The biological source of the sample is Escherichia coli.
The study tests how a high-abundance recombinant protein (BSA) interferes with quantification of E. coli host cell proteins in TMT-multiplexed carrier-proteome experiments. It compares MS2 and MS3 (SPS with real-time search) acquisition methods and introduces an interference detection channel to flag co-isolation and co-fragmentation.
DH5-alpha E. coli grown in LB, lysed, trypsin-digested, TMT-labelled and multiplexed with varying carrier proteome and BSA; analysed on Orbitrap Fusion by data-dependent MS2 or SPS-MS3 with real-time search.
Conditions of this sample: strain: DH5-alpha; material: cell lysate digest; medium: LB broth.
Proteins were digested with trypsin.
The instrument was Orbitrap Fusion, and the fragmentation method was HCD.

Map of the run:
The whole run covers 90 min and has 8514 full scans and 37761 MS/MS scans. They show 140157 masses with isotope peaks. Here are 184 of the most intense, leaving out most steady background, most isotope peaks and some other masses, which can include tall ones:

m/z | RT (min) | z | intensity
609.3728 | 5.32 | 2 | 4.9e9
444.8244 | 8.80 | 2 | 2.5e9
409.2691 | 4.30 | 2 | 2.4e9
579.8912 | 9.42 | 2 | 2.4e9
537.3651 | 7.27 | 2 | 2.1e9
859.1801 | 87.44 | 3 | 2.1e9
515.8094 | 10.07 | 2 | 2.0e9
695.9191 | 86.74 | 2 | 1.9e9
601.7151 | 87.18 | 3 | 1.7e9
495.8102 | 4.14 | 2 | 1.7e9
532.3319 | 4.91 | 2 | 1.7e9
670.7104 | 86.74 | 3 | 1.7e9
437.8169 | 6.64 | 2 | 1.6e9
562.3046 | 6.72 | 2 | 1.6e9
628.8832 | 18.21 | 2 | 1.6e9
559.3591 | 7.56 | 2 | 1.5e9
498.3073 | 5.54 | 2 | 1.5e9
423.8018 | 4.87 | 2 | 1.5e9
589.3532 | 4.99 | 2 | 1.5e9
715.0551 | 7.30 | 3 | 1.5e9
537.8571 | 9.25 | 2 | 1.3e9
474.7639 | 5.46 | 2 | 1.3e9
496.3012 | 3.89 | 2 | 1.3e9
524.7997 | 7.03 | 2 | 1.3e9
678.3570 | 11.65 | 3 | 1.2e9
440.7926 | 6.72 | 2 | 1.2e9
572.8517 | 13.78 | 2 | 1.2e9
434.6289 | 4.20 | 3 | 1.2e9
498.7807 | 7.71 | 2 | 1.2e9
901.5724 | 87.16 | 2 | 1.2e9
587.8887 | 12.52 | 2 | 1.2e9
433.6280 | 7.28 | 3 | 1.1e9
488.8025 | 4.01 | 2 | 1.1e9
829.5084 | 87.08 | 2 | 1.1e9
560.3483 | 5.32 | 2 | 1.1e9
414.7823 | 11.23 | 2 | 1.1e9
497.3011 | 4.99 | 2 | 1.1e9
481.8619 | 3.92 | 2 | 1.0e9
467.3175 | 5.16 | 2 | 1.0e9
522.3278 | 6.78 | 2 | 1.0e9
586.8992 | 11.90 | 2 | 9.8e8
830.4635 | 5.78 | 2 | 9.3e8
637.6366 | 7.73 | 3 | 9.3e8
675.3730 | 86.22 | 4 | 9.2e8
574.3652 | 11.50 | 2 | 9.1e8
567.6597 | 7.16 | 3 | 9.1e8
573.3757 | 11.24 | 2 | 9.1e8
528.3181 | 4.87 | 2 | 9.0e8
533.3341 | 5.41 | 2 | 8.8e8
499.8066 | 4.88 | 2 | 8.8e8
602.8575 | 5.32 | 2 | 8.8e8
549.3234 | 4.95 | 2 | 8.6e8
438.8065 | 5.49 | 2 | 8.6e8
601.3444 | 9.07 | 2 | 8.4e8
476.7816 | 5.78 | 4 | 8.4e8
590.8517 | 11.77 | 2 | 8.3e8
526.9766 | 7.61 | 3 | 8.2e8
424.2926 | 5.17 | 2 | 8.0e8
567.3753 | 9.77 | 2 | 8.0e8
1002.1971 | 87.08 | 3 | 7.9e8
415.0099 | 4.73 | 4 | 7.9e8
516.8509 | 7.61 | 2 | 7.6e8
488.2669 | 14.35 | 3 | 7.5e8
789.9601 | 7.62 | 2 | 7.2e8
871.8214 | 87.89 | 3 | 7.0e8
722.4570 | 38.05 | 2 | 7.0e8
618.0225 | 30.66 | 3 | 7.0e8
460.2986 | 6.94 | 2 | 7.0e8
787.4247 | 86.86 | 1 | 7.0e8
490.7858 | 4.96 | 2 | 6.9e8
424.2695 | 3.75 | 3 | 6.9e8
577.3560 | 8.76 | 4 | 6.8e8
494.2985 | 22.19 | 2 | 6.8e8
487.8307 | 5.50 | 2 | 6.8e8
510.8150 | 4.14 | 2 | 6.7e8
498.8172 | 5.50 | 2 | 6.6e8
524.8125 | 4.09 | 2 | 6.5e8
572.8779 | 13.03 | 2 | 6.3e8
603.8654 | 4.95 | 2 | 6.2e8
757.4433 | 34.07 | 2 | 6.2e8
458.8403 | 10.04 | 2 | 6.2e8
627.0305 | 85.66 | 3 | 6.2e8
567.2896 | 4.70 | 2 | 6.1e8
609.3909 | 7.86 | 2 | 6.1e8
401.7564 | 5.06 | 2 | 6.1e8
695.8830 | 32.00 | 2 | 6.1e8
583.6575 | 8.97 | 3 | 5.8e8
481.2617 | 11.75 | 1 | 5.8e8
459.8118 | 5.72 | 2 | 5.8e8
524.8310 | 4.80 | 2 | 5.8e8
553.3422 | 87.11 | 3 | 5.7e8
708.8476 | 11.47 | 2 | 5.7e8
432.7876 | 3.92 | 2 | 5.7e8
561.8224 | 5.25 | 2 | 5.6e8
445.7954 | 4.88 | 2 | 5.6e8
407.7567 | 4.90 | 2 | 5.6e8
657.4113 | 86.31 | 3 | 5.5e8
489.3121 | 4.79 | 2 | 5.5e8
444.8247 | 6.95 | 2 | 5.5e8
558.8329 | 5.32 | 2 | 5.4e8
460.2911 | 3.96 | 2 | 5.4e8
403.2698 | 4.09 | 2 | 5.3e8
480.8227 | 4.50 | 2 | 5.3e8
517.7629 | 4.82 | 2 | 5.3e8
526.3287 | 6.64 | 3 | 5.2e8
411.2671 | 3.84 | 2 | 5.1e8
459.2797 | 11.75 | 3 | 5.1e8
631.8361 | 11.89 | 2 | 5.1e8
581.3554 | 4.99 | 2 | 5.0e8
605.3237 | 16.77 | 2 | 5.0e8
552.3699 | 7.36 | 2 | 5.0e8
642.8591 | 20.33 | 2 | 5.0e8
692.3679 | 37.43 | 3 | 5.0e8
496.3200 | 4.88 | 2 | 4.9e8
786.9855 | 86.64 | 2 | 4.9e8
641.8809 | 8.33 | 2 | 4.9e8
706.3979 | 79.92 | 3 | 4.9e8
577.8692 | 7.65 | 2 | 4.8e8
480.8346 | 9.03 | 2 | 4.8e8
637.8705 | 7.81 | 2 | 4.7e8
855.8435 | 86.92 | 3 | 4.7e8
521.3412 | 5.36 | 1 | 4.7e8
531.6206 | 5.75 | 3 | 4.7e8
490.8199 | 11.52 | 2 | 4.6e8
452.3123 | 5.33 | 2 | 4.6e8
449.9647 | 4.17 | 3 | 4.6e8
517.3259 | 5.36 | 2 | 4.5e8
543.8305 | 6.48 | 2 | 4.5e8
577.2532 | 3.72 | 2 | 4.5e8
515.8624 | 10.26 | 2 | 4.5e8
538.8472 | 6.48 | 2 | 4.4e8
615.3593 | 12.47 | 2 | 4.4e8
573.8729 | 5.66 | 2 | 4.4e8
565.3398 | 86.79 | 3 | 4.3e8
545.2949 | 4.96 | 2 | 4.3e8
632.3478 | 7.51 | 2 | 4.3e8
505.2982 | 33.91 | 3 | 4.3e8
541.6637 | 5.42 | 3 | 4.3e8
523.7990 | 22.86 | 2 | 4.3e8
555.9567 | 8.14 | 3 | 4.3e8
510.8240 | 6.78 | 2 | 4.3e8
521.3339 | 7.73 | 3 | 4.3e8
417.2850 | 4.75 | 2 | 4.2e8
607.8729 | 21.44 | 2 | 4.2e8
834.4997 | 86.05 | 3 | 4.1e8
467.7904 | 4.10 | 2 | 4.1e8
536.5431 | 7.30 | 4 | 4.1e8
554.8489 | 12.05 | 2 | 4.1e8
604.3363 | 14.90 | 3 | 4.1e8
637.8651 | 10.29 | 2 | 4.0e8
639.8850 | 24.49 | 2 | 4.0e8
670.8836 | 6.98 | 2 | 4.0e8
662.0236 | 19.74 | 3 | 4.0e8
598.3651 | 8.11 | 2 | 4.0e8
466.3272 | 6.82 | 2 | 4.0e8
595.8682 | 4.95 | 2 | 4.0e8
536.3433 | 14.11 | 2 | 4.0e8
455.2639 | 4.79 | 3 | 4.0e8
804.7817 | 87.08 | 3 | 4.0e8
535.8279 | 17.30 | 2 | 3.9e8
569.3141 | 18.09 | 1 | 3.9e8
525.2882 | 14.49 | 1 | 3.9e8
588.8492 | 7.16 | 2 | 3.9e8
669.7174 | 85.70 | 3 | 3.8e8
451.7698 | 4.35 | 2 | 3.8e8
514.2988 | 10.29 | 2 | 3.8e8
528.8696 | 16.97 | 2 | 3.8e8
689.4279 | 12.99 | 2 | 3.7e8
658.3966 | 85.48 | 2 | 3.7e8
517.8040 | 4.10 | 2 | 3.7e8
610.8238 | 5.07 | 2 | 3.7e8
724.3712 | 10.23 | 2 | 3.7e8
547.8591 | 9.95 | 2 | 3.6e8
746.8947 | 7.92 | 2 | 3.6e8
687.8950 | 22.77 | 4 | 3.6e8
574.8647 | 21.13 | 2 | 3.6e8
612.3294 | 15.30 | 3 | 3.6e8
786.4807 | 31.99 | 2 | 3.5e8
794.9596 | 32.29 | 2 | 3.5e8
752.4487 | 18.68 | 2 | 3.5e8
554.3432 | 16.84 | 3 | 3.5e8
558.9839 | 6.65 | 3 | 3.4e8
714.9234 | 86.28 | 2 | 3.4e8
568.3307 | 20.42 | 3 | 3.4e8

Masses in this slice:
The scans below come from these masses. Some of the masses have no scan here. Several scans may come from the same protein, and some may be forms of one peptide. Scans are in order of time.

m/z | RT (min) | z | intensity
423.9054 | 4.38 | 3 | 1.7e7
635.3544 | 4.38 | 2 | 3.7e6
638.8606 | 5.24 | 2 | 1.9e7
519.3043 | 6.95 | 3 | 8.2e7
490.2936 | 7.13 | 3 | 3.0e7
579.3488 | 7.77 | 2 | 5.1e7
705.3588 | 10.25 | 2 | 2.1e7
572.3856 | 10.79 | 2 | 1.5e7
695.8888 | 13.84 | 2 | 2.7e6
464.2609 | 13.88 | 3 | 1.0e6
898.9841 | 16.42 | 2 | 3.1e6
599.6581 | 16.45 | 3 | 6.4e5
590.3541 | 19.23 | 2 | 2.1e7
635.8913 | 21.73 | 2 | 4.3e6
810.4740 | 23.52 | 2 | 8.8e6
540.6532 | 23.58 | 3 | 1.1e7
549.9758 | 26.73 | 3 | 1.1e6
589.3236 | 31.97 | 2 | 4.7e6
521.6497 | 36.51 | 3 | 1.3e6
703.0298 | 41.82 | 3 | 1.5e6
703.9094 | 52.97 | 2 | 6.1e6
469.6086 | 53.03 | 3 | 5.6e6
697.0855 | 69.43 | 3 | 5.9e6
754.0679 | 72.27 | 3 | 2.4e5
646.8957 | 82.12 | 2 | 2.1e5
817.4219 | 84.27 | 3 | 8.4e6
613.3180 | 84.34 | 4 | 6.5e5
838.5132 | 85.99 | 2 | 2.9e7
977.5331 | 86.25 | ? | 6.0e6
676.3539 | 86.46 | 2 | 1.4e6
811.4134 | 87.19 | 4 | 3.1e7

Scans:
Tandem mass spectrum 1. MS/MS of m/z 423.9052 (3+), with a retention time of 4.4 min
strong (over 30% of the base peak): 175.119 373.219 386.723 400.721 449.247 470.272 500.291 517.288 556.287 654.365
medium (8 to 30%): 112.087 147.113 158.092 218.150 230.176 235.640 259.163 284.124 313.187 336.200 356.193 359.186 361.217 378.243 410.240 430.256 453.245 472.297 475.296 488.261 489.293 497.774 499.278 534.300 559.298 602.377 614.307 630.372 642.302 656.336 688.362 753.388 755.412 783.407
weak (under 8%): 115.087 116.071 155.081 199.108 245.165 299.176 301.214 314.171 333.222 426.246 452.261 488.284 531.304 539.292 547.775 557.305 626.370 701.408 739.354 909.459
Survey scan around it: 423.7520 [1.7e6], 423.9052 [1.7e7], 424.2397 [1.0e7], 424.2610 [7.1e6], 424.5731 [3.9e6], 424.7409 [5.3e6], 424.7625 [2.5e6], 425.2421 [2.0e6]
Match: [TMT6plex]-MRPGEPPTR (confidence 0.99)
Annotated peaks: 112.087 (immonium R-NH3), 155.081 (int. PG), 158.092 (y1-NH3+), 175.119 (y1+), 199.108 (int. PT), 235.640 (y4++), 259.163 (b2++), 284.124 (int. PGE), 299.176 (b3-NH3++), 333.222 (a1+), 336.200 (b4++), 356.193 (y3-NH3+), 361.217 (b1+), 373.219 (y3+), 400.721 (b5++), 449.247 (b6++), 452.261 (y4-H2O+), 453.245 (y4-NH3+), 470.272 (y4+), 497.774 (b7++), 500.291 (b2-NH3+), 539.292 (b8-H2O++), 654.365 (b4-NH3+), 656.336 (y6+), 753.388 (y7+), 783.407 (b5-NH3+)

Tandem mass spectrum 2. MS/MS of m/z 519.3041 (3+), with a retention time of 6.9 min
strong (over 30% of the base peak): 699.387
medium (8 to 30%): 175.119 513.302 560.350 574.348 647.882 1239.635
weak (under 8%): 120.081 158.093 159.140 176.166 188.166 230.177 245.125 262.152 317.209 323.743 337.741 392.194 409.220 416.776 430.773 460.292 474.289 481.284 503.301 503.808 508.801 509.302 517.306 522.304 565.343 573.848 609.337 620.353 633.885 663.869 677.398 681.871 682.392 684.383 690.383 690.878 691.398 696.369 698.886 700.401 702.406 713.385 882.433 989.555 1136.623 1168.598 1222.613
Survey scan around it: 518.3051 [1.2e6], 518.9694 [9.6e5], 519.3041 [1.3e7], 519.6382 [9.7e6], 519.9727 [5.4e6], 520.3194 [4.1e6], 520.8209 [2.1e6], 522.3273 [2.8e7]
Match: [TMT6plex]-SK[TMT6plex]GESSLFSR (confidence 0.99)
Annotated peaks: 120.081 (immonium F), 158.093 (y1-NH3+), 175.119 (y1+), 245.125 (y2-NH3+), 262.152 (y2+), 392.194 (y3-NH3+), 409.220 (y3+), 513.302 (precursor-H2O+++), 522.304 (y4+), 565.343 (b7-H2O++), 574.348 (b7++), 609.337 (y5+), 620.353 (y9++), 647.882 (b8++), 682.392 (b9-H2O++), 691.398 (b9++), 696.369 (y6+), 882.433 (y8+)

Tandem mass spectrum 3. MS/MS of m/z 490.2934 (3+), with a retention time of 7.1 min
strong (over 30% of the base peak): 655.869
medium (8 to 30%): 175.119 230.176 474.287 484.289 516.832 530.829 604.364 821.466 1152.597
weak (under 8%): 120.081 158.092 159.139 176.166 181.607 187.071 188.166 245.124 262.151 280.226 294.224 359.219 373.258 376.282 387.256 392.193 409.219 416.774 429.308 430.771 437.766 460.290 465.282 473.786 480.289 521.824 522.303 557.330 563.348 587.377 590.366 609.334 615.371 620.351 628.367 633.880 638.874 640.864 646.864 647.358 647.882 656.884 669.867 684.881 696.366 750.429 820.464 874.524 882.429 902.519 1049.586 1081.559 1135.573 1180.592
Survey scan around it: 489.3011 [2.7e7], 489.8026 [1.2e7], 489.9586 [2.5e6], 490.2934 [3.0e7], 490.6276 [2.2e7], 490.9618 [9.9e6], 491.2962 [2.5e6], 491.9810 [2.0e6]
Relative to scan 2, this peptide measures about 87.03 Da lighter. Recurring here: scan 2's y1+, y2+, y3+, y4+, y5+, y6+ and y8+.
Match: [TMT6plex]-K[TMT6plex]GESSLFSR (confidence 0.99)
Annotated peaks: 120.081 (immonium F), 158.092 (y1-NH3+), 175.119 (y1+), 245.124 (y2-NH3+), 262.151 (y2+), 392.193 (y3-NH3+), 409.219 (y3+), 484.289 (precursor-H2O+++), 522.303 (y4+), 609.334 (y5+), 638.874 (b8-H2O++), 696.366 (y6+), 882.429 (y8+)

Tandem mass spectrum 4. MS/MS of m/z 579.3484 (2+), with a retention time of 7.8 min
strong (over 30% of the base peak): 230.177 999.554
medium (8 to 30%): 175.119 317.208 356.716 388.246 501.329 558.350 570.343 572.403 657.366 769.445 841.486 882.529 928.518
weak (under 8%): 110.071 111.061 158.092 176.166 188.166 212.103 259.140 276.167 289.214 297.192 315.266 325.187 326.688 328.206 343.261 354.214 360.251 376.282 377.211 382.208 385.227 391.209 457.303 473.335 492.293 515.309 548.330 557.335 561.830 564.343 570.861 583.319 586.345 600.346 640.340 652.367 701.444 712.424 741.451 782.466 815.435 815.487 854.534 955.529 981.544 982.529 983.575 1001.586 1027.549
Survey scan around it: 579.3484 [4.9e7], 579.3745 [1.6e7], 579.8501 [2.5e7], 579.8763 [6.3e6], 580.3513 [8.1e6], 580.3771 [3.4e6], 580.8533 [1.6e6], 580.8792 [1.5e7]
Match: [TMT6plex]-SALGPGGLTR (confidence 0.99)
Annotated peaks: 158.092 (y1-NH3+), 175.119 (y1+), 212.103 (int. GPG), 259.140 (y2-NH3+), 276.167 (y2+), 317.208 (b1+), 325.187 (int. LGPG), 360.251 (a2+), 377.211 (y8-NH3++), 388.246 (b2+), 473.335 (a3+), 501.329 (b3+), 558.350 (b4+), 570.343 (precursor-H2O++), 583.319 (y6-NH3+), 600.346 (y6+), 640.340 (y7-NH3+), 657.366 (y7+), 712.424 (b6+), 741.451 (a7+), 769.445 (b7+), 841.486 (y9+), 854.534 (a8+), 882.529 (b8+), 983.575 (b9+)

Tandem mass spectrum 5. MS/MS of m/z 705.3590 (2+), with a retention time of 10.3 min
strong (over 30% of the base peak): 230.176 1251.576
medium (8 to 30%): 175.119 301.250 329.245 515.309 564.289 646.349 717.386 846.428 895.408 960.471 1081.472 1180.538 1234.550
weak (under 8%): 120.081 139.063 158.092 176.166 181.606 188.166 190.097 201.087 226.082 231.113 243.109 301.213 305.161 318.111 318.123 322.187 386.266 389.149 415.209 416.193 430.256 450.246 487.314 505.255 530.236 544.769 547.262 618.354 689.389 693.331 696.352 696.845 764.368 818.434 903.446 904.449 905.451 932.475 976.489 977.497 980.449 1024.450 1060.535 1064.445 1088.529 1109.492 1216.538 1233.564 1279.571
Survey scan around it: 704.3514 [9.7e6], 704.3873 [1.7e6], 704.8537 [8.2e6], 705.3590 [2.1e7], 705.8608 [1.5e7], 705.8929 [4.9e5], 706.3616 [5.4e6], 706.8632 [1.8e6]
Match: [TMT6plex]-VGEMAENQFR (confidence 0.99)
Annotated peaks: 120.081 (immonium F), 158.092 (y1-NH3+), 175.119 (y1+), 201.087 (int. AE), 243.109 (int. NQ), 305.161 (y2-NH3+), 318.111 (int. GEM), 322.187 (y2+), 389.149 (int. GEMA), 450.246 (y3+), 547.262 (y4-NH3+), 564.289 (y4+), 646.349 (b4+), 689.389 (a5+), 693.331 (y5+), 696.352 (precursor-H2O++), 696.845 (precursor-NH3++), 717.386 (b5+), 764.368 (y6+), 846.428 (b6+), 895.408 (y7+), 932.475 (a7+), 960.471 (b7+), 1024.450 (y8+), 1060.535 (a8+), 1064.445 (y9-NH3+), 1081.472 (y9+), 1088.529 (b8+)

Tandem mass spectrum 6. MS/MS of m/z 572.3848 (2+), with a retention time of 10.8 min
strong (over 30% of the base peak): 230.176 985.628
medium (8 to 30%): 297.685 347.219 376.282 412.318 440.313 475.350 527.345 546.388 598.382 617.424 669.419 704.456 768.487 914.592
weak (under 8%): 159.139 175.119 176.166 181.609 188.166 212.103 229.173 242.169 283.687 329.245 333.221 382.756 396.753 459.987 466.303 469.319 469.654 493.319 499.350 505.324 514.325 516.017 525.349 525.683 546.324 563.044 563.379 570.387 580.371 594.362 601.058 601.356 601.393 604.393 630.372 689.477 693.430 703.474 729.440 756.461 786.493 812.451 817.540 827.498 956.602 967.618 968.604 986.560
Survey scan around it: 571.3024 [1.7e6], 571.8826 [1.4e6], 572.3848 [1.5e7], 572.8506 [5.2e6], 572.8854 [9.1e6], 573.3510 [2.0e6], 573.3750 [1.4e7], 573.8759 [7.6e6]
Match: [TMT6plex]-PISAAVK[TMT6plex] (confidence 0.99)
Annotated peaks: 376.282 (y1+), 412.318 (a2+), 440.313 (b2+), 475.350 (y2+), 499.350 (a3+), 527.345 (b3+), 546.388 (y3+), 563.379 (precursor-H2O++), 570.387 (a4+), 580.371 (b4-H2O+), 598.382 (b4+), 617.424 (y4+), 669.419 (b5+), 704.456 (y5+), 768.487 (b6+), 817.540 (y6+)

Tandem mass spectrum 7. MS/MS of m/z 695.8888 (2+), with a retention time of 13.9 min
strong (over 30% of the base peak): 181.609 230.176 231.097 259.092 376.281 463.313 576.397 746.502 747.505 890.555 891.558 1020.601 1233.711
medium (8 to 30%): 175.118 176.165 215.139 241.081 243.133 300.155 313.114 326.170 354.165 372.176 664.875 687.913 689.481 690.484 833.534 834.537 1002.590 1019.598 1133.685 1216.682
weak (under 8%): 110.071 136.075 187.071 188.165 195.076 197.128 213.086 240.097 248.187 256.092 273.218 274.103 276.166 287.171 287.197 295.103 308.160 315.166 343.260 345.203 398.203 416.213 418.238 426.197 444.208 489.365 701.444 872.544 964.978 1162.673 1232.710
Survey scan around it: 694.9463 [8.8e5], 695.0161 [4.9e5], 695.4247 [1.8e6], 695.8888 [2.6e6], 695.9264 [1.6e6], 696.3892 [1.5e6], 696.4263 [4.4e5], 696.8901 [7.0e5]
Match: EEIEGSGILSK[TMT6plex] (confidence 0.99)
Annotated peaks: 187.071 (int. EG), 215.139 (int. EI-CO), 231.097 (a2+), 241.081 (b2-H2O+), 243.133 (int. EI), 256.092 (int. EGS-H2O), 259.092 (b2+), 274.103 (int. EGS), 300.155 (int. IEG), 315.166 (int. GSGI), 354.165 (b3-H2O+), 372.176 (b3+), 376.281 (y1+), 463.313 (y2+), 576.397 (y3+), 689.481 (y4+), 746.502 (y5+), 833.534 (y6+), 872.544 (y7-H2O+), 890.555 (y7+), 1019.598 (y8+)

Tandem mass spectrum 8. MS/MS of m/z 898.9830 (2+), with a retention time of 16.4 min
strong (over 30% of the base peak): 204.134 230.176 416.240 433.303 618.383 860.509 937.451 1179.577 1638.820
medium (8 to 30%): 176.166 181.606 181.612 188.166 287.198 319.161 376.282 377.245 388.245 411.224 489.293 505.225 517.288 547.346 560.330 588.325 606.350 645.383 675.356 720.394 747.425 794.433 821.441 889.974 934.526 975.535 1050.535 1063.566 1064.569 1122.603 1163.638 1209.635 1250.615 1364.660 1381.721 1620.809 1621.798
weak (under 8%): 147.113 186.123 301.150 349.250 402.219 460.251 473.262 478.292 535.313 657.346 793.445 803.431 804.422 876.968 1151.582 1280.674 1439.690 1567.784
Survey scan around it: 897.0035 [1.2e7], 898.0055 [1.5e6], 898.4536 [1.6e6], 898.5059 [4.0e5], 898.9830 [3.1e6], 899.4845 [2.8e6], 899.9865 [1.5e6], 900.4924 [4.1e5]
Match: [TMT6plex]-GETASFDIEANGK[TMT6plex] (confidence 0.99)
Annotated peaks: 287.198 (b1+), 376.282 (y1+), 388.245 (a2+), 416.240 (b2+), 433.303 (y2+), 489.293 (a3+), 517.288 (b3+), 547.346 (y3+), 560.330 (a4+), 588.325 (b4+), 618.383 (y4+), 657.346 (b5-H2O+), 675.356 (b5+), 747.425 (y5+), 804.422 (b6-H2O+), 860.509 (y6+), 889.974 (precursor-H2O++), 937.451 (b7+), 975.535 (y7+), 1050.535 (b8+), 1122.603 (y8+), 1151.582 (a9+), 1179.577 (b9+), 1209.635 (y9+), 1250.615 (b10+), 1280.674 (y10+), 1364.660 (b11+), 1381.721 (y11+)

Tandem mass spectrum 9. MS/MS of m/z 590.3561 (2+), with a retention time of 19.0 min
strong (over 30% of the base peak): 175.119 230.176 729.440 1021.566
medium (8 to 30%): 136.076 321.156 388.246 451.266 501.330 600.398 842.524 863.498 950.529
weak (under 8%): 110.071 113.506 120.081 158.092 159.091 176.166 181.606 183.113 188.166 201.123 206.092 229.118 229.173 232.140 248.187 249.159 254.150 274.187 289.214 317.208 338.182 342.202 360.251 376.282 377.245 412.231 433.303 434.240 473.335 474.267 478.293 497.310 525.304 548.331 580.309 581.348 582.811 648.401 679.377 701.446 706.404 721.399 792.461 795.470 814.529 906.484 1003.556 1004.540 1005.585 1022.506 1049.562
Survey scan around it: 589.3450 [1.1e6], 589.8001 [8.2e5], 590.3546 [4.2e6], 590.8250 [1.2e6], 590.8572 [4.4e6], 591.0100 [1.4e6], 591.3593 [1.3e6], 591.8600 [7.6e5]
Match: [TMT6plex]-SALVEIYR (confidence 0.99)
Annotated peaks: 136.076 (immonium Y), 158.092 (y1-NH3+), 175.119 (y1+), 201.123 (int. VE-CO), 229.118 (int. VE), 317.208 (b1+), 321.156 (y2-NH3+), 338.182 (y2+), 342.202 (int. LVE), 360.251 (a2+), 388.246 (b2+), 434.240 (y3-NH3+), 451.266 (y3+), 473.335 (a3+), 501.330 (b3+), 580.309 (y4+), 581.348 (precursor-H2O++), 600.398 (b4+), 679.377 (y5+), 729.440 (b5+), 792.461 (y6+), 814.529 (a6+), 842.524 (b6+), 863.498 (y7+), 1005.585 (b7+)

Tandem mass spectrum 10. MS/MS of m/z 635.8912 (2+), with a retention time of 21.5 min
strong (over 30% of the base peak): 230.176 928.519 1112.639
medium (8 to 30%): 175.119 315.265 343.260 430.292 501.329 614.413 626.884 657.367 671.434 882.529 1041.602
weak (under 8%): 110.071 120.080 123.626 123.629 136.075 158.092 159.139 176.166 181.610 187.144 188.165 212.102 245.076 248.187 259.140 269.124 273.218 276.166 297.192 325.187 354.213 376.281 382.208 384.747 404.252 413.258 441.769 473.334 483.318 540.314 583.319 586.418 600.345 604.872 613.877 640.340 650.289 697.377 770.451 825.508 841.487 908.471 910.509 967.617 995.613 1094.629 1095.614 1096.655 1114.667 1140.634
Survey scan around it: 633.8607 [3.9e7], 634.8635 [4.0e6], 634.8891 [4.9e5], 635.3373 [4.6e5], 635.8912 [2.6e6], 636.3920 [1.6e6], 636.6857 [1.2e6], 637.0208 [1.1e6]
Against scan 4, this peptide measures about 113.09 Da heavier. Recurring here: scan 4's y1+, y2+, y6+, y7+ and y9+. Moved by the same mass: that scan's b1+ to 430.292 (b2+ here), b2+ to 501.329 (b3+ here), b3+ to 614.413 (b4+ here), b4+ to 671.434 (b5+ here), b6+ to 825.508 (b7+ here).
Match: [TMT6plex]-ISALGPGGLTR (confidence 0.99)
Annotated peaks: 158.092 (y1-NH3+), 175.119 (y1+), 212.102 (int. GPG), 259.140 (y2-NH3+), 269.124 (int. GPGG), 276.166 (y2+), 315.265 (a1+), 325.187 (int. LGPG), 343.260 (b1+), 430.292 (b2+), 473.334 (a3+), 483.318 (b3-H2O+), 501.329 (b3+), 583.319 (y6-NH3+), 600.345 (y6+), 614.413 (b4+), 626.884 (precursor-H2O++), 640.340 (y7-NH3+), 657.367 (y7+), 671.434 (b5+), 770.451 (y8+), 825.508 (b7+), 841.487 (y9+), 882.529 (b8+), 910.509 (y10-H2O+), 928.519 (y10+), 967.617 (a9+), 995.613 (b9+), 1096.655 (b10+)

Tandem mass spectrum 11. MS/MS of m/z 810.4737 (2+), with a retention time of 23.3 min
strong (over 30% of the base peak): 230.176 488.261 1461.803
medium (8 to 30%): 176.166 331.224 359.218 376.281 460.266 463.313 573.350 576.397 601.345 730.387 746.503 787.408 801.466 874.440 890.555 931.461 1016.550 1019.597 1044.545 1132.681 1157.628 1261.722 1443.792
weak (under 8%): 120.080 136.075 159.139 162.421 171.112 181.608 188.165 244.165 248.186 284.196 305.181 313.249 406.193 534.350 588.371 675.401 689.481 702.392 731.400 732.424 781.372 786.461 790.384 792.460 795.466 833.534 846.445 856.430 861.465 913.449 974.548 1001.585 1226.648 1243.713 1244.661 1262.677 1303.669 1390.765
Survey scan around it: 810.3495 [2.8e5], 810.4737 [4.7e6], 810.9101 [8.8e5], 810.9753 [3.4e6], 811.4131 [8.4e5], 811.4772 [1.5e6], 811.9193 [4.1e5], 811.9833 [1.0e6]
Compared with scan 7, the neutral mass is about 229.17 Da heavier. The peaks in common include that scan's y1+, y2+, y3+, y4+, y5+, y6+, y7+ and y8+. Shifted by that mass: that scan's b2+ to 488.261, b3+ to 601.345.
Match: [TMT6plex]-EEIEGSGILSK[TMT6plex] (confidence 0.99)
Annotated peaks: 171.112 (int. GI), 284.196 (int. GIL), 331.224 (a1+), 359.218 (b1+), 376.281 (y1+), 460.266 (a2+), 463.313 (y2+), 488.261 (b2+), 573.350 (a3+), 576.397 (y3+), 601.345 (b3+), 689.481 (y4+), 702.392 (a4+), 730.387 (b4+), 746.503 (y5+), 787.408 (b5+), 801.466 (precursor-H2O++), 833.534 (y6+), 846.445 (a6+), 856.430 (b6-H2O+), 874.440 (b6+), 890.555 (y7+), 913.449 (b7-H2O+), 931.461 (b7+), 1001.585 (y8-H2O+), 1016.550 (a8+), 1019.597 (y8+), 1044.545 (b8+), 1132.681 (y9+), 1157.628 (b9+), 1226.648 (b10-H2O+), 1243.713 (y10-H2O+), 1244.661 (b10+), 1261.722 (y10+)

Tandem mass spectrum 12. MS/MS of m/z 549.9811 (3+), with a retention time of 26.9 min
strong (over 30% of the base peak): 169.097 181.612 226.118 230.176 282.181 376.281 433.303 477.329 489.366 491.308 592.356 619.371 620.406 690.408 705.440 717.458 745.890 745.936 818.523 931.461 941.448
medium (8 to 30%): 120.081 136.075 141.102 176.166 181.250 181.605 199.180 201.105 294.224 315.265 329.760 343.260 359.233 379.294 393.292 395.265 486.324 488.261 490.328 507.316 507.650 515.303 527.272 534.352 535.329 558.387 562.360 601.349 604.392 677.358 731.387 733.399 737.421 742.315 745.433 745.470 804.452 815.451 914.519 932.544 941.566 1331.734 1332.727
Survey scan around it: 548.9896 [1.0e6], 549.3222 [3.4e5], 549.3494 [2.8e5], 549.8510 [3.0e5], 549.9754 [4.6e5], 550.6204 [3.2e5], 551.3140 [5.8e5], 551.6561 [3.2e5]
Relative to scan 11, this peptide measures about 27.99 Da heavier. The peaks in common include that scan's b2+, b3+, b7+ and y1+. Shifted by that mass: that scan's y2+ to 491.308, y3+ to 604.392, y4+ to 717.458.
Match: [TMT6plex]-EEIEGSGILS[Formyl]K[TMT6plex] (confidence 0.90)
Annotated peaks: 359.233 (y4++), 376.281 (y1+), 488.261 (b2+), 491.308 (y2+), 515.303 (y8-H2O++), 601.349 (b3+), 604.392 (y3+), 717.458 (y4+), 931.461 (b7+)

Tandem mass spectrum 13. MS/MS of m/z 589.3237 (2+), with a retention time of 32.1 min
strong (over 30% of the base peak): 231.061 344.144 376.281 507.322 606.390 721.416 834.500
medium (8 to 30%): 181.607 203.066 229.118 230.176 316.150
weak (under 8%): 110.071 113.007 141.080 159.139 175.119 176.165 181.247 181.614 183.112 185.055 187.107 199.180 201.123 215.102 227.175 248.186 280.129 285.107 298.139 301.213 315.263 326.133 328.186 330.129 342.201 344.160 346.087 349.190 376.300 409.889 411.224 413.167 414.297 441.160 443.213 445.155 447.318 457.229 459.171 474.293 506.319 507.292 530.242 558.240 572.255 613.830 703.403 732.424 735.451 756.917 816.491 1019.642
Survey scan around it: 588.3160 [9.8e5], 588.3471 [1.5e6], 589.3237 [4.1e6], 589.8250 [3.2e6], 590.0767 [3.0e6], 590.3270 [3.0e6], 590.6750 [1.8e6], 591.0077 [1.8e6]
Match: DDIIDVMK[TMT6plex] (confidence 0.99)
Annotated peaks: 187.107 (int. DV-CO), 199.180 (int. II-CO), 201.123 (int. DI-CO), 203.066 (a2+), 215.102 (int. DV), 227.175 (int. II), 229.118 (int. DI), 231.061 (b2+), 316.150 (a3+), 326.133 (b3-H2O+), 328.186 (int. IDV), 342.201 (int. DII), 344.144 (b3+), 376.281 (y1+), 457.229 (b4+), 474.293 (y6++), 507.322 (y2+), 572.255 (b5+), 606.390 (y3+), 703.403 (y4-H2O+), 721.416 (y4+), 816.491 (y5-H2O+), 834.500 (y5+)

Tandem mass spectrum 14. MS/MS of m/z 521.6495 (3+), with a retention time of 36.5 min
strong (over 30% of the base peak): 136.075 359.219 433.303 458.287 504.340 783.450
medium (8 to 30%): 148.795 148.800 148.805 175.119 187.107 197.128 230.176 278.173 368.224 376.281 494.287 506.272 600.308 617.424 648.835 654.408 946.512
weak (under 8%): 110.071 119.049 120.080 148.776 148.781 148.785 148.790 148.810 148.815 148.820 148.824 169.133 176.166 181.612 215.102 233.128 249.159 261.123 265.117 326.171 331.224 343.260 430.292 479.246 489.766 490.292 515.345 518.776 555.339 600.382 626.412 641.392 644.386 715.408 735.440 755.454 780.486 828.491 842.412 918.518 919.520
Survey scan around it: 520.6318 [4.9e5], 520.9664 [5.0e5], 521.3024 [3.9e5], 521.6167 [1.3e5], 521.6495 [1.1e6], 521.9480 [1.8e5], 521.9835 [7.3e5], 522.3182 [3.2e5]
Match: [TMT6plex]-EVPVEYIAGK[TMT6plex] (confidence 0.99)
Annotated peaks: 136.075 (immonium Y), 331.224 (a1+), 359.219 (b1+), 376.281 (y1+), 430.292 (a2+), 433.303 (y2+), 458.287 (b2+), 504.340 (y3+), 555.339 (b3+), 617.424 (y4+), 626.412 (a4+), 654.408 (b4+), 755.454 (a5+), 780.486 (y5+), 783.450 (b5+), 918.518 (a6+), 946.512 (b6+)

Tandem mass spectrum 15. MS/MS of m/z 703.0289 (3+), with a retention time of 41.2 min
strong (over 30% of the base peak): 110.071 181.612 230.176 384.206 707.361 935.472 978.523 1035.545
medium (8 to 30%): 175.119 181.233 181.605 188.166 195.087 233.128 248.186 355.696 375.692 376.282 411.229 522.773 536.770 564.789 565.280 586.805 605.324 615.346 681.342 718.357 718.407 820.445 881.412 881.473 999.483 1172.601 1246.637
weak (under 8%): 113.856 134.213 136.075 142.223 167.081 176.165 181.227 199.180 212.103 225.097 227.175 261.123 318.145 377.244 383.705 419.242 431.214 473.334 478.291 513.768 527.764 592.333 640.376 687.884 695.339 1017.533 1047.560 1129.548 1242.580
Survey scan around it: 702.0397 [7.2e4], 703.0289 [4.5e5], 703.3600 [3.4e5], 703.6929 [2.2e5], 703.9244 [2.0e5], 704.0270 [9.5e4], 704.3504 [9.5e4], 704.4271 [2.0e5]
Match: [TMT6plex]-FTNDLDHGPYISETLR (confidence 0.99)
Annotated peaks: 110.071 (immonium H), 136.075 (immonium Y), 175.119 (y1+), 195.087 (int. HG), 233.128 (int. PY-CO), 261.123 (int. PY), 318.145 (int. GPY), 377.244 (b1+), 431.214 (int. ISET), 478.291 (b2+), 527.764 (b7-H2O++), 536.770 (b7++), 565.280 (b8++), 586.805 (y10++), 592.333 (b3+), 605.324 (y5+), 695.339 (b10++), 707.361 (b4+), 718.407 (y6+), 820.445 (b5+), 881.473 (y7+), 935.472 (b6+), 978.523 (y8+), 1017.533 (y9-H2O+), 1035.545 (y9+), 1129.548 (b8+), 1172.601 (y10+)

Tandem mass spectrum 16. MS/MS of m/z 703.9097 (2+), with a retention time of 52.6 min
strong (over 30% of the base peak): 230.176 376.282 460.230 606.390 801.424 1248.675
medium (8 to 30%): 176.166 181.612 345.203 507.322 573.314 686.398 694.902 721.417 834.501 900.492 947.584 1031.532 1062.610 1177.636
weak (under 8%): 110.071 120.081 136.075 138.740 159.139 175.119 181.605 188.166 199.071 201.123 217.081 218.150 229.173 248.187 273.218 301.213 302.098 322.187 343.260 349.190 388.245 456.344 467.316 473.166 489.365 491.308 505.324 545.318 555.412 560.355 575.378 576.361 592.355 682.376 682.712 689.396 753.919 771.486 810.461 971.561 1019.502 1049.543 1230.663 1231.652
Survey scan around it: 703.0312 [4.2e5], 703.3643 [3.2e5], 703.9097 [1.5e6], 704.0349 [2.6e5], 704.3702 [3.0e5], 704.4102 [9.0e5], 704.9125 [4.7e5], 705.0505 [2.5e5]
Relative to scan 13, this peptide measures about 229.17 Da heavier. Shared peaks include scan 13's y1+, y2+, y3+, y4+ and y5+. Shifted by that mass: scan 13's b2+ to 460.230, b3+ to 573.314, b4+ to 686.398, b5+ to 801.424.
Match: [TMT6plex]-DDIIDVMK[TMT6plex] (confidence 0.99)
Annotated peaks: 345.203 (b1+), 376.282 (y1+), 460.230 (b2+), 507.322 (y2+), 545.318 (a3+), 573.314 (b3+), 606.390 (y3+), 686.398 (b4+), 694.902 (precursor-H2O++), 721.417 (y4+), 801.424 (b5+), 834.501 (y5+), 900.492 (b6+), 947.584 (y6+), 1031.532 (b7+), 1062.610 (y7+)

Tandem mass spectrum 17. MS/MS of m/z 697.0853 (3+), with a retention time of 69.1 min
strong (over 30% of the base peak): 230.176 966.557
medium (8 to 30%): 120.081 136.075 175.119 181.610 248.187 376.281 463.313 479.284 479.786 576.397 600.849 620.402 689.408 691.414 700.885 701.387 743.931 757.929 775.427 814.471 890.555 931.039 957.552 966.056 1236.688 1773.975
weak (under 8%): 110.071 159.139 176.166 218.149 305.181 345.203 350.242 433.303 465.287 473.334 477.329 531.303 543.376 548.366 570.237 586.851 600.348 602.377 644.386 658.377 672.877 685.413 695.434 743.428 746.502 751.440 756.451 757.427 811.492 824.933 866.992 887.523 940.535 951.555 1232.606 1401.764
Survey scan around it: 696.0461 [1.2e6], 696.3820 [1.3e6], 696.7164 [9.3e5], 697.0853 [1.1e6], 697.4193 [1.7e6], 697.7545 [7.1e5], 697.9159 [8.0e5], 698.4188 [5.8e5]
Against scan 11, this peptide measures about 469.30 Da heavier. Shared peaks include scan 11's y1+, y2+, y3+, y5+ and y7+. Moved by the same mass: that scan's b2+ to 957.552 (b6+ here).
Match: [TMT6plex]-SLLREEIEGSGILSK[TMT6plex] (confidence 0.99)
Annotated peaks: 350.242 (b4++), 376.281 (y1+), 463.313 (y2+), 479.284 (b6++), 479.786 (b6++ isotope), 543.376 (b3+), 576.397 (y3+), 600.348 (b8++), 691.414 (precursor-NH3+++), 700.885 (b11++), 701.387 (b11++ isotope), 746.502 (y5+), 757.427 (b12++), 757.929 (b12++ isotope), 811.492 (b5-NH3+), 890.555 (y7+), 940.535 (b6-NH3+), 957.552 (b6+)

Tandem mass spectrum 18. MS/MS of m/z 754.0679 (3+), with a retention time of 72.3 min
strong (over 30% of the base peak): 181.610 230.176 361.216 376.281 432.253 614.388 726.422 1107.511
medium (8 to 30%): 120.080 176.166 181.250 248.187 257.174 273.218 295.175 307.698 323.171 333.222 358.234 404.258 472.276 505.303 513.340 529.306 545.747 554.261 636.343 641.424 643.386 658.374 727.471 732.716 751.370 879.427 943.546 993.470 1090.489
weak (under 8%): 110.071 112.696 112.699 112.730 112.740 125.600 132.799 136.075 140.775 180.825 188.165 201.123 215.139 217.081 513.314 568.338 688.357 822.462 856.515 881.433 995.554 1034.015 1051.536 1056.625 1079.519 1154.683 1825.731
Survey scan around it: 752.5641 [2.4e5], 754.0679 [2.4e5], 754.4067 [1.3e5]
Match: [TMT6plex]-QFMDQNNPLSEITHK[TMT6plex] (confidence 0.99)
Annotated peaks: 110.071 (immonium H), 120.080 (immonium F), 257.174 (y2++), 307.698 (y3++), 358.234 (b1+), 376.281 (y1+), 472.276 (y6++), 505.303 (b2+), 513.340 (y2+), 568.338 (y8-H2O++), 614.388 (y3+), 636.343 (b3+), 727.471 (y4+), 751.370 (b4+), 856.515 (y5+), 879.427 (b5+), 943.546 (y6+), 993.470 (b6+), 1056.625 (y7+), 1079.519 (a7+), 1090.489 (b7-NH3+), 1107.511 (b7+)

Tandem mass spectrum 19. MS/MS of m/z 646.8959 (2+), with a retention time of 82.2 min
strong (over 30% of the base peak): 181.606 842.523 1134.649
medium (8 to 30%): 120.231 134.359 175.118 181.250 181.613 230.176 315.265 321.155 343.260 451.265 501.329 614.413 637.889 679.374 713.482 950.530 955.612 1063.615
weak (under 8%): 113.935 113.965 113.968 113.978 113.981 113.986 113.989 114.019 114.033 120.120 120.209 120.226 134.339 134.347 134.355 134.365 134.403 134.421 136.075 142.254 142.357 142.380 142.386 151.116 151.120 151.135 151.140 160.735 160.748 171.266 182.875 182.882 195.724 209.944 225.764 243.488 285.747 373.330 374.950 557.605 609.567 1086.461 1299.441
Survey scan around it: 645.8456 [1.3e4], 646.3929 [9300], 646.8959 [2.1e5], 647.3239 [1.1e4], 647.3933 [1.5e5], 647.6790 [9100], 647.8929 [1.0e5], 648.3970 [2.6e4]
Compared with scan 9, the neutral mass is about 113.08 Da heavier. Recurring here: that scan's y1+, y3+ and y5+. Shifted by that mass: scan 9's b2+ to 501.329 (b3+ here), b3+ to 614.413 (b4+ here), b4+ to 713.482 (b5+ here), b5+ to 842.523 (b6+ here), b6+ to 955.612 (b7+ here).
Match: [TMT6plex]-LSALVEIYR (confidence 0.99)
Annotated peaks: 136.075 (immonium Y), 175.118 (y1+), 315.265 (a1+), 321.155 (y2-NH3+), 343.260 (b1+), 451.265 (y3+), 501.329 (b3+), 614.413 (b4+), 637.889 (precursor-H2O++), 679.374 (y5+), 713.482 (b5+), 842.523 (b6+), 950.530 (y8+), 955.612 (b7+)

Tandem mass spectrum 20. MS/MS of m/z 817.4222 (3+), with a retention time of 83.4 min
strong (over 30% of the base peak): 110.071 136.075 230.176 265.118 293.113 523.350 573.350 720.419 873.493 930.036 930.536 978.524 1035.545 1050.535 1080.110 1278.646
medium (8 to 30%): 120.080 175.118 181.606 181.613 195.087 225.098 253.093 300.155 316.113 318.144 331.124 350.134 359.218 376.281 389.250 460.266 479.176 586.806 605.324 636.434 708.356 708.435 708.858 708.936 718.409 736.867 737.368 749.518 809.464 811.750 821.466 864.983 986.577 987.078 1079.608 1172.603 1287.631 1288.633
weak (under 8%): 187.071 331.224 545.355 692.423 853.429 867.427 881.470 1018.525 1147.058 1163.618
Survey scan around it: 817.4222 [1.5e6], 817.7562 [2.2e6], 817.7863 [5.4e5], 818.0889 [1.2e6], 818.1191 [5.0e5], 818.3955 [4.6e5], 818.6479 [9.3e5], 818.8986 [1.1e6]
Compared with scan 15, the neutral mass is about 343.18 Da heavier. The peaks in common include that scan's y1+, y5+, y6+, y7+, y8+, y9+, y10+ and y10++. Moved by the same mass: that scan's b1+ to 720.419 (b4+ here), b2+ to 821.466 (b5+ here), b4+ to 1050.535 (b7+ here), b5+ to 1163.618 (b8+ here), b6+ to 1278.646 (b9+ here).
Match: [TMT6plex]-ETLFTNDLDHGPYISETLR (confidence 0.99)
Annotated peaks: 110.071 (immonium H), 120.080 (immonium F), 136.075 (immonium Y), 175.118 (y1+), 195.087 (int. HG), 225.098 (int. DH-CO), 253.093 (int. DH), 318.144 (int. GPY), 331.124 (int. TND), 331.224 (a1+), 359.218 (b1+), 389.250 (y3+), 460.266 (b2+), 545.355 (a3+), 573.350 (b3+), 586.806 (y10++), 605.324 (y5+), 692.423 (a4+), 708.356 (b10++), 708.858 (b10++ isotope), 718.409 (y6+), 720.419 (b4+), 736.867 (b11++), 737.368 (b11++ isotope), 811.750 (precursor-NH3+++), 821.466 (b5+), 881.470 (y7+), 978.524 (y8+), 1018.525 (y9-NH3+), 1035.545 (y9+), 1050.535 (b7+), 1163.618 (b8+), 1172.603 (y10+), 1278.646 (b9+), 1287.631 (y11+), 1288.633 (y11+ isotope)

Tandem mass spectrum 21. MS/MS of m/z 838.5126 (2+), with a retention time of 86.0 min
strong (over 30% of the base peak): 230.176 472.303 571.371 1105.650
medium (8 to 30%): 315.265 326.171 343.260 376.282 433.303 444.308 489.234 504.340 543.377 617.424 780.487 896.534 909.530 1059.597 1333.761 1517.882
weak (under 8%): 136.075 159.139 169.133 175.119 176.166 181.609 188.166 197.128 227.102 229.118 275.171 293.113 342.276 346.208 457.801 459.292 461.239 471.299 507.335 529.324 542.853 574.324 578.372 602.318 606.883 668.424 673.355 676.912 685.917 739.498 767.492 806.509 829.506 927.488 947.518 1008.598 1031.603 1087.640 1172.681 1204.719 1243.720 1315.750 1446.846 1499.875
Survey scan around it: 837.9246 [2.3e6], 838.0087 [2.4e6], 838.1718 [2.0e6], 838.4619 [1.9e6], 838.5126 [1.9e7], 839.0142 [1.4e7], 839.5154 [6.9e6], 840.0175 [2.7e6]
Compared with scan 14, this peptide measures about 113.08 Da heavier. The peaks in common include scan 14's y1+, y2+, y3+, y4+ and y5+. Moved by the same mass: scan 14's b1+ to 472.303 (b2+ here), b2+ to 571.371 (b3+ here), b3+ to 668.424 (b4+ here), b4+ to 767.492 (b5+ here), b5+ to 896.534 (b6+ here).
Match: [TMT6plex]-IEVPVEYIAGK[TMT6plex] (confidence 0.99)
Annotated peaks: 136.075 (immonium Y), 169.133 (int. VP-CO), 197.128 (int. VP), 229.118 (int. EV), 293.113 (int. EY), 315.265 (a1+), 326.171 (int. EVP), 343.260 (b1+), 376.282 (y1+), 433.303 (y2+), 444.308 (a2+), 472.303 (b2+), 489.234 (int. PVEY), 504.340 (y3+), 543.377 (a3+), 571.371 (b3+), 602.318 (int. PVEYI), 617.424 (y4+), 668.424 (b4+), 739.498 (a5+), 767.492 (b5+), 780.487 (y5+), 829.506 (precursor-H2O++), 896.534 (b6+), 909.530 (y6+), 1008.598 (y7+), 1031.603 (a7+), 1059.597 (b7+), 1087.640 (y8-H2O+), 1105.650 (y8+), 1172.681 (b8+), 1204.719 (y9+), 1243.720 (b9+), 1315.750 (y10-H2O+), 1333.761 (y10+)

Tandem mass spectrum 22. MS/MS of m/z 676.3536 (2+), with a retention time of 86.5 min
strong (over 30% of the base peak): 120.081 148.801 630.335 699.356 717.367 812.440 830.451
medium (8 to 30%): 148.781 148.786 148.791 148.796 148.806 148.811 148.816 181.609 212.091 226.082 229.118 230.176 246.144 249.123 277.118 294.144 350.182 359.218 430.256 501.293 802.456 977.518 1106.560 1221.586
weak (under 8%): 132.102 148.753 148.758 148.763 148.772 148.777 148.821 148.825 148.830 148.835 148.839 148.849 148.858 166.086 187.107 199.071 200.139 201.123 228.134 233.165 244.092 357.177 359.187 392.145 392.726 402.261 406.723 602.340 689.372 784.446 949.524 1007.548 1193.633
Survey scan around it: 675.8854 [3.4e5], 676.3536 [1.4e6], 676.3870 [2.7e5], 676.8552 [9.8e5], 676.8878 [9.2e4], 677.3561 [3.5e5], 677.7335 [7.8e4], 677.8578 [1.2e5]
Match: [TMT6plex]-EAAESLFENL (confidence 0.99)
Annotated peaks: 120.081 (immonium F), 132.102 (y1+), 201.123 (int. SL), 226.082 (int. EN-H2O), 228.134 (y2-H2O+), 229.118 (y2-NH3+), 244.092 (int. EN), 246.144 (y2+), 249.123 (int. FE-CO), 277.118 (int. FE), 357.177 (y3-H2O+), 359.218 (b1+), 402.261 (a2+), 430.256 (b2+), 501.293 (b3+), 602.340 (a4+), 630.335 (b4+), 689.372 (a5+), 699.356 (b5-H2O+), 717.367 (b5+), 802.456 (a6+), 812.440 (b6-H2O+), 830.451 (b6+), 949.524 (a7+), 977.518 (b7+), 1106.560 (b8+)

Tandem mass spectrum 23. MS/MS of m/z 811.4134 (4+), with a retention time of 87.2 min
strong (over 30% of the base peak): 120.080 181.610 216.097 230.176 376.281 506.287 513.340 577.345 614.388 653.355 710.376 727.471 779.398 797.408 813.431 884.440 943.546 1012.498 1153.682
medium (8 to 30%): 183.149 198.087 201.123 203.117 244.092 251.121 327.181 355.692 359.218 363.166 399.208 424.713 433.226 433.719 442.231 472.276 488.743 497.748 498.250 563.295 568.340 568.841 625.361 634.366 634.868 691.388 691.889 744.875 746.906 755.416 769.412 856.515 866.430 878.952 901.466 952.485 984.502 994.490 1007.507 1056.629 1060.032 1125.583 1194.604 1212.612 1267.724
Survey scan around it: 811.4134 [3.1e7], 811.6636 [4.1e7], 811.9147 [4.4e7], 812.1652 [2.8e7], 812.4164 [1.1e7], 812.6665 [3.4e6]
Against scan 18, the neutral mass is about 982.44 Da heavier. Shared peaks include that scan's y1+, y2+, y3+, y4+, y5+, y6+, y6++ and y7+.
Match: [TMT6plex]-EFFGSSQLSQFMDQNNPLSEITHK[TMT6plex] (confidence 0.99)
Annotated peaks: 120.080 (immonium F), 198.087 (int. SQ-H2O), 201.123 (int. LS), 216.097 (int. SQ), 244.092 (int. DQ), 359.218 (b1+), 363.166 (int. SQF), 376.281 (y1+), 472.276 (y6++), 506.287 (b2+), 513.340 (y2+), 568.340 (y8-H2O++), 568.841 (y8-H2O++ isotope), 577.345 (y8++), 614.388 (y3+), 625.361 (a3+), 634.366 (y9++), 634.868 (y9++ isotope), 653.355 (b3+), 691.388 (y10++), 691.889 (y10++ isotope), 710.376 (b4+), 727.471 (y4+), 746.906 (y11-NH3++), 755.416 (y11++), 769.412 (a5+), 779.398 (b5-H2O+), 797.408 (b5+), 856.515 (y5+), 866.430 (b6-H2O+), 884.440 (b6+), 943.546 (y6+), 984.502 (a7+), 994.490 (b7-H2O+), 1007.507 (y15-NH3++), 1012.498 (b7+), 1056.629 (y7+), 1125.583 (b8+), 1153.682 (y8+), 1194.604 (b9-H2O+), 1212.612 (b9+), 1267.724 (y9+)

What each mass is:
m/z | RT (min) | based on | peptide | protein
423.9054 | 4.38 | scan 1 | [TMT6plex]-MRPGEPPTR | rpoB
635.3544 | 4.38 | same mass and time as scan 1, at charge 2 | [TMT6plex]-MRPGEPPTR | rpoB
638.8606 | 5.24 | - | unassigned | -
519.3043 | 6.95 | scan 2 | [TMT6plex]-SK[TMT6plex]GESSLFSR | rpoB
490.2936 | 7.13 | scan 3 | [TMT6plex]-K[TMT6plex]GESSLFSR | rpoB
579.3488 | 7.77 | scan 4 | [TMT6plex]-SALGPGGLTR | rpoB
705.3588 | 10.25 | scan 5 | [TMT6plex]-VGEMAENQFR | rpoB
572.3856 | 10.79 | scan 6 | [TMT6plex]-PISAAVK[TMT6plex] | rpoB
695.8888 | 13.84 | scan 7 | EEIEGSGILSK[TMT6plex] | rpoB
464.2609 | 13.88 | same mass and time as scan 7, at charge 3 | EEIEGSGILSK[TMT6plex] | rpoB
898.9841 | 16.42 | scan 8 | [TMT6plex]-GETASFDIEANGK[TMT6plex] | rpoB
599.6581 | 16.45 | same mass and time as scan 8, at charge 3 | [TMT6plex]-GETASFDIEANGK[TMT6plex] | rpoB
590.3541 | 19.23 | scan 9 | [TMT6plex]-SALVEIYR | rpoB
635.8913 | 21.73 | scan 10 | [TMT6plex]-ISALGPGGLTR | rpoB
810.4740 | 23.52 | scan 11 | [TMT6plex]-EEIEGSGILSK[TMT6plex] | rpoB
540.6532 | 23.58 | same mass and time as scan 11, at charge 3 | [TMT6plex]-EEIEGSGILSK[TMT6plex] | rpoB
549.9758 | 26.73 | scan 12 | [TMT6plex]-EEIEGSGILS[Formyl]K[TMT6plex] | rpoB
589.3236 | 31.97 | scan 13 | DDIIDVMK[TMT6plex] | rpoB
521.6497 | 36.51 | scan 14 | [TMT6plex]-EVPVEYIAGK[TMT6plex] | rpoB
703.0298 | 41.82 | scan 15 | [TMT6plex]-FTNDLDHGPYISETLR | rpoB
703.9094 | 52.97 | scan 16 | [TMT6plex]-DDIIDVMK[TMT6plex] | rpoB
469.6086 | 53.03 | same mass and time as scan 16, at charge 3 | [TMT6plex]-DDIIDVMK[TMT6plex] | rpoB
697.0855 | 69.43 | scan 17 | [TMT6plex]-SLLREEIEGSGILSK[TMT6plex] | rpoB
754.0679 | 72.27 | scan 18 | [TMT6plex]-QFMDQNNPLSEITHK[TMT6plex] | rpoB
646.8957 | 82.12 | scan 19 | [TMT6plex]-LSALVEIYR | rpoB
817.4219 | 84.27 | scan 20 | [TMT6plex]-ETLFTNDLDHGPYISETLR | rpoB
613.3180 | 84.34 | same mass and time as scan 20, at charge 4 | [TMT6plex]-ETLFTNDLDHGPYISETLR | rpoB
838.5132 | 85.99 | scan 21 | [TMT6plex]-IEVPVEYIAGK[TMT6plex] | rpoB
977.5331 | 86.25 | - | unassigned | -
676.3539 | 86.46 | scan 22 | [TMT6plex]-EAAESLFENL | rpoB
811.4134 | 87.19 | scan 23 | [TMT6plex]-EFFGSSQLSQFMDQNNPLSEITHK[TMT6plex] | rpoB

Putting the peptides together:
- Scans 1, 2, 3, 4, 5, 6, 7, 8, 9, 10, 11, 12, 13, 14, 15, 16, 17, 18, 19, 20, 21, 22 and 23: 20 peptides of DNA-directed RNA polymerase subunit beta (rpoB, P0A8V4). These scans cover residues 248-260, 285-295, 334-352, 360-368, 370-388, 408-430, 456-465, 497-527, 530-540 and 638-647 of its 1342 residues.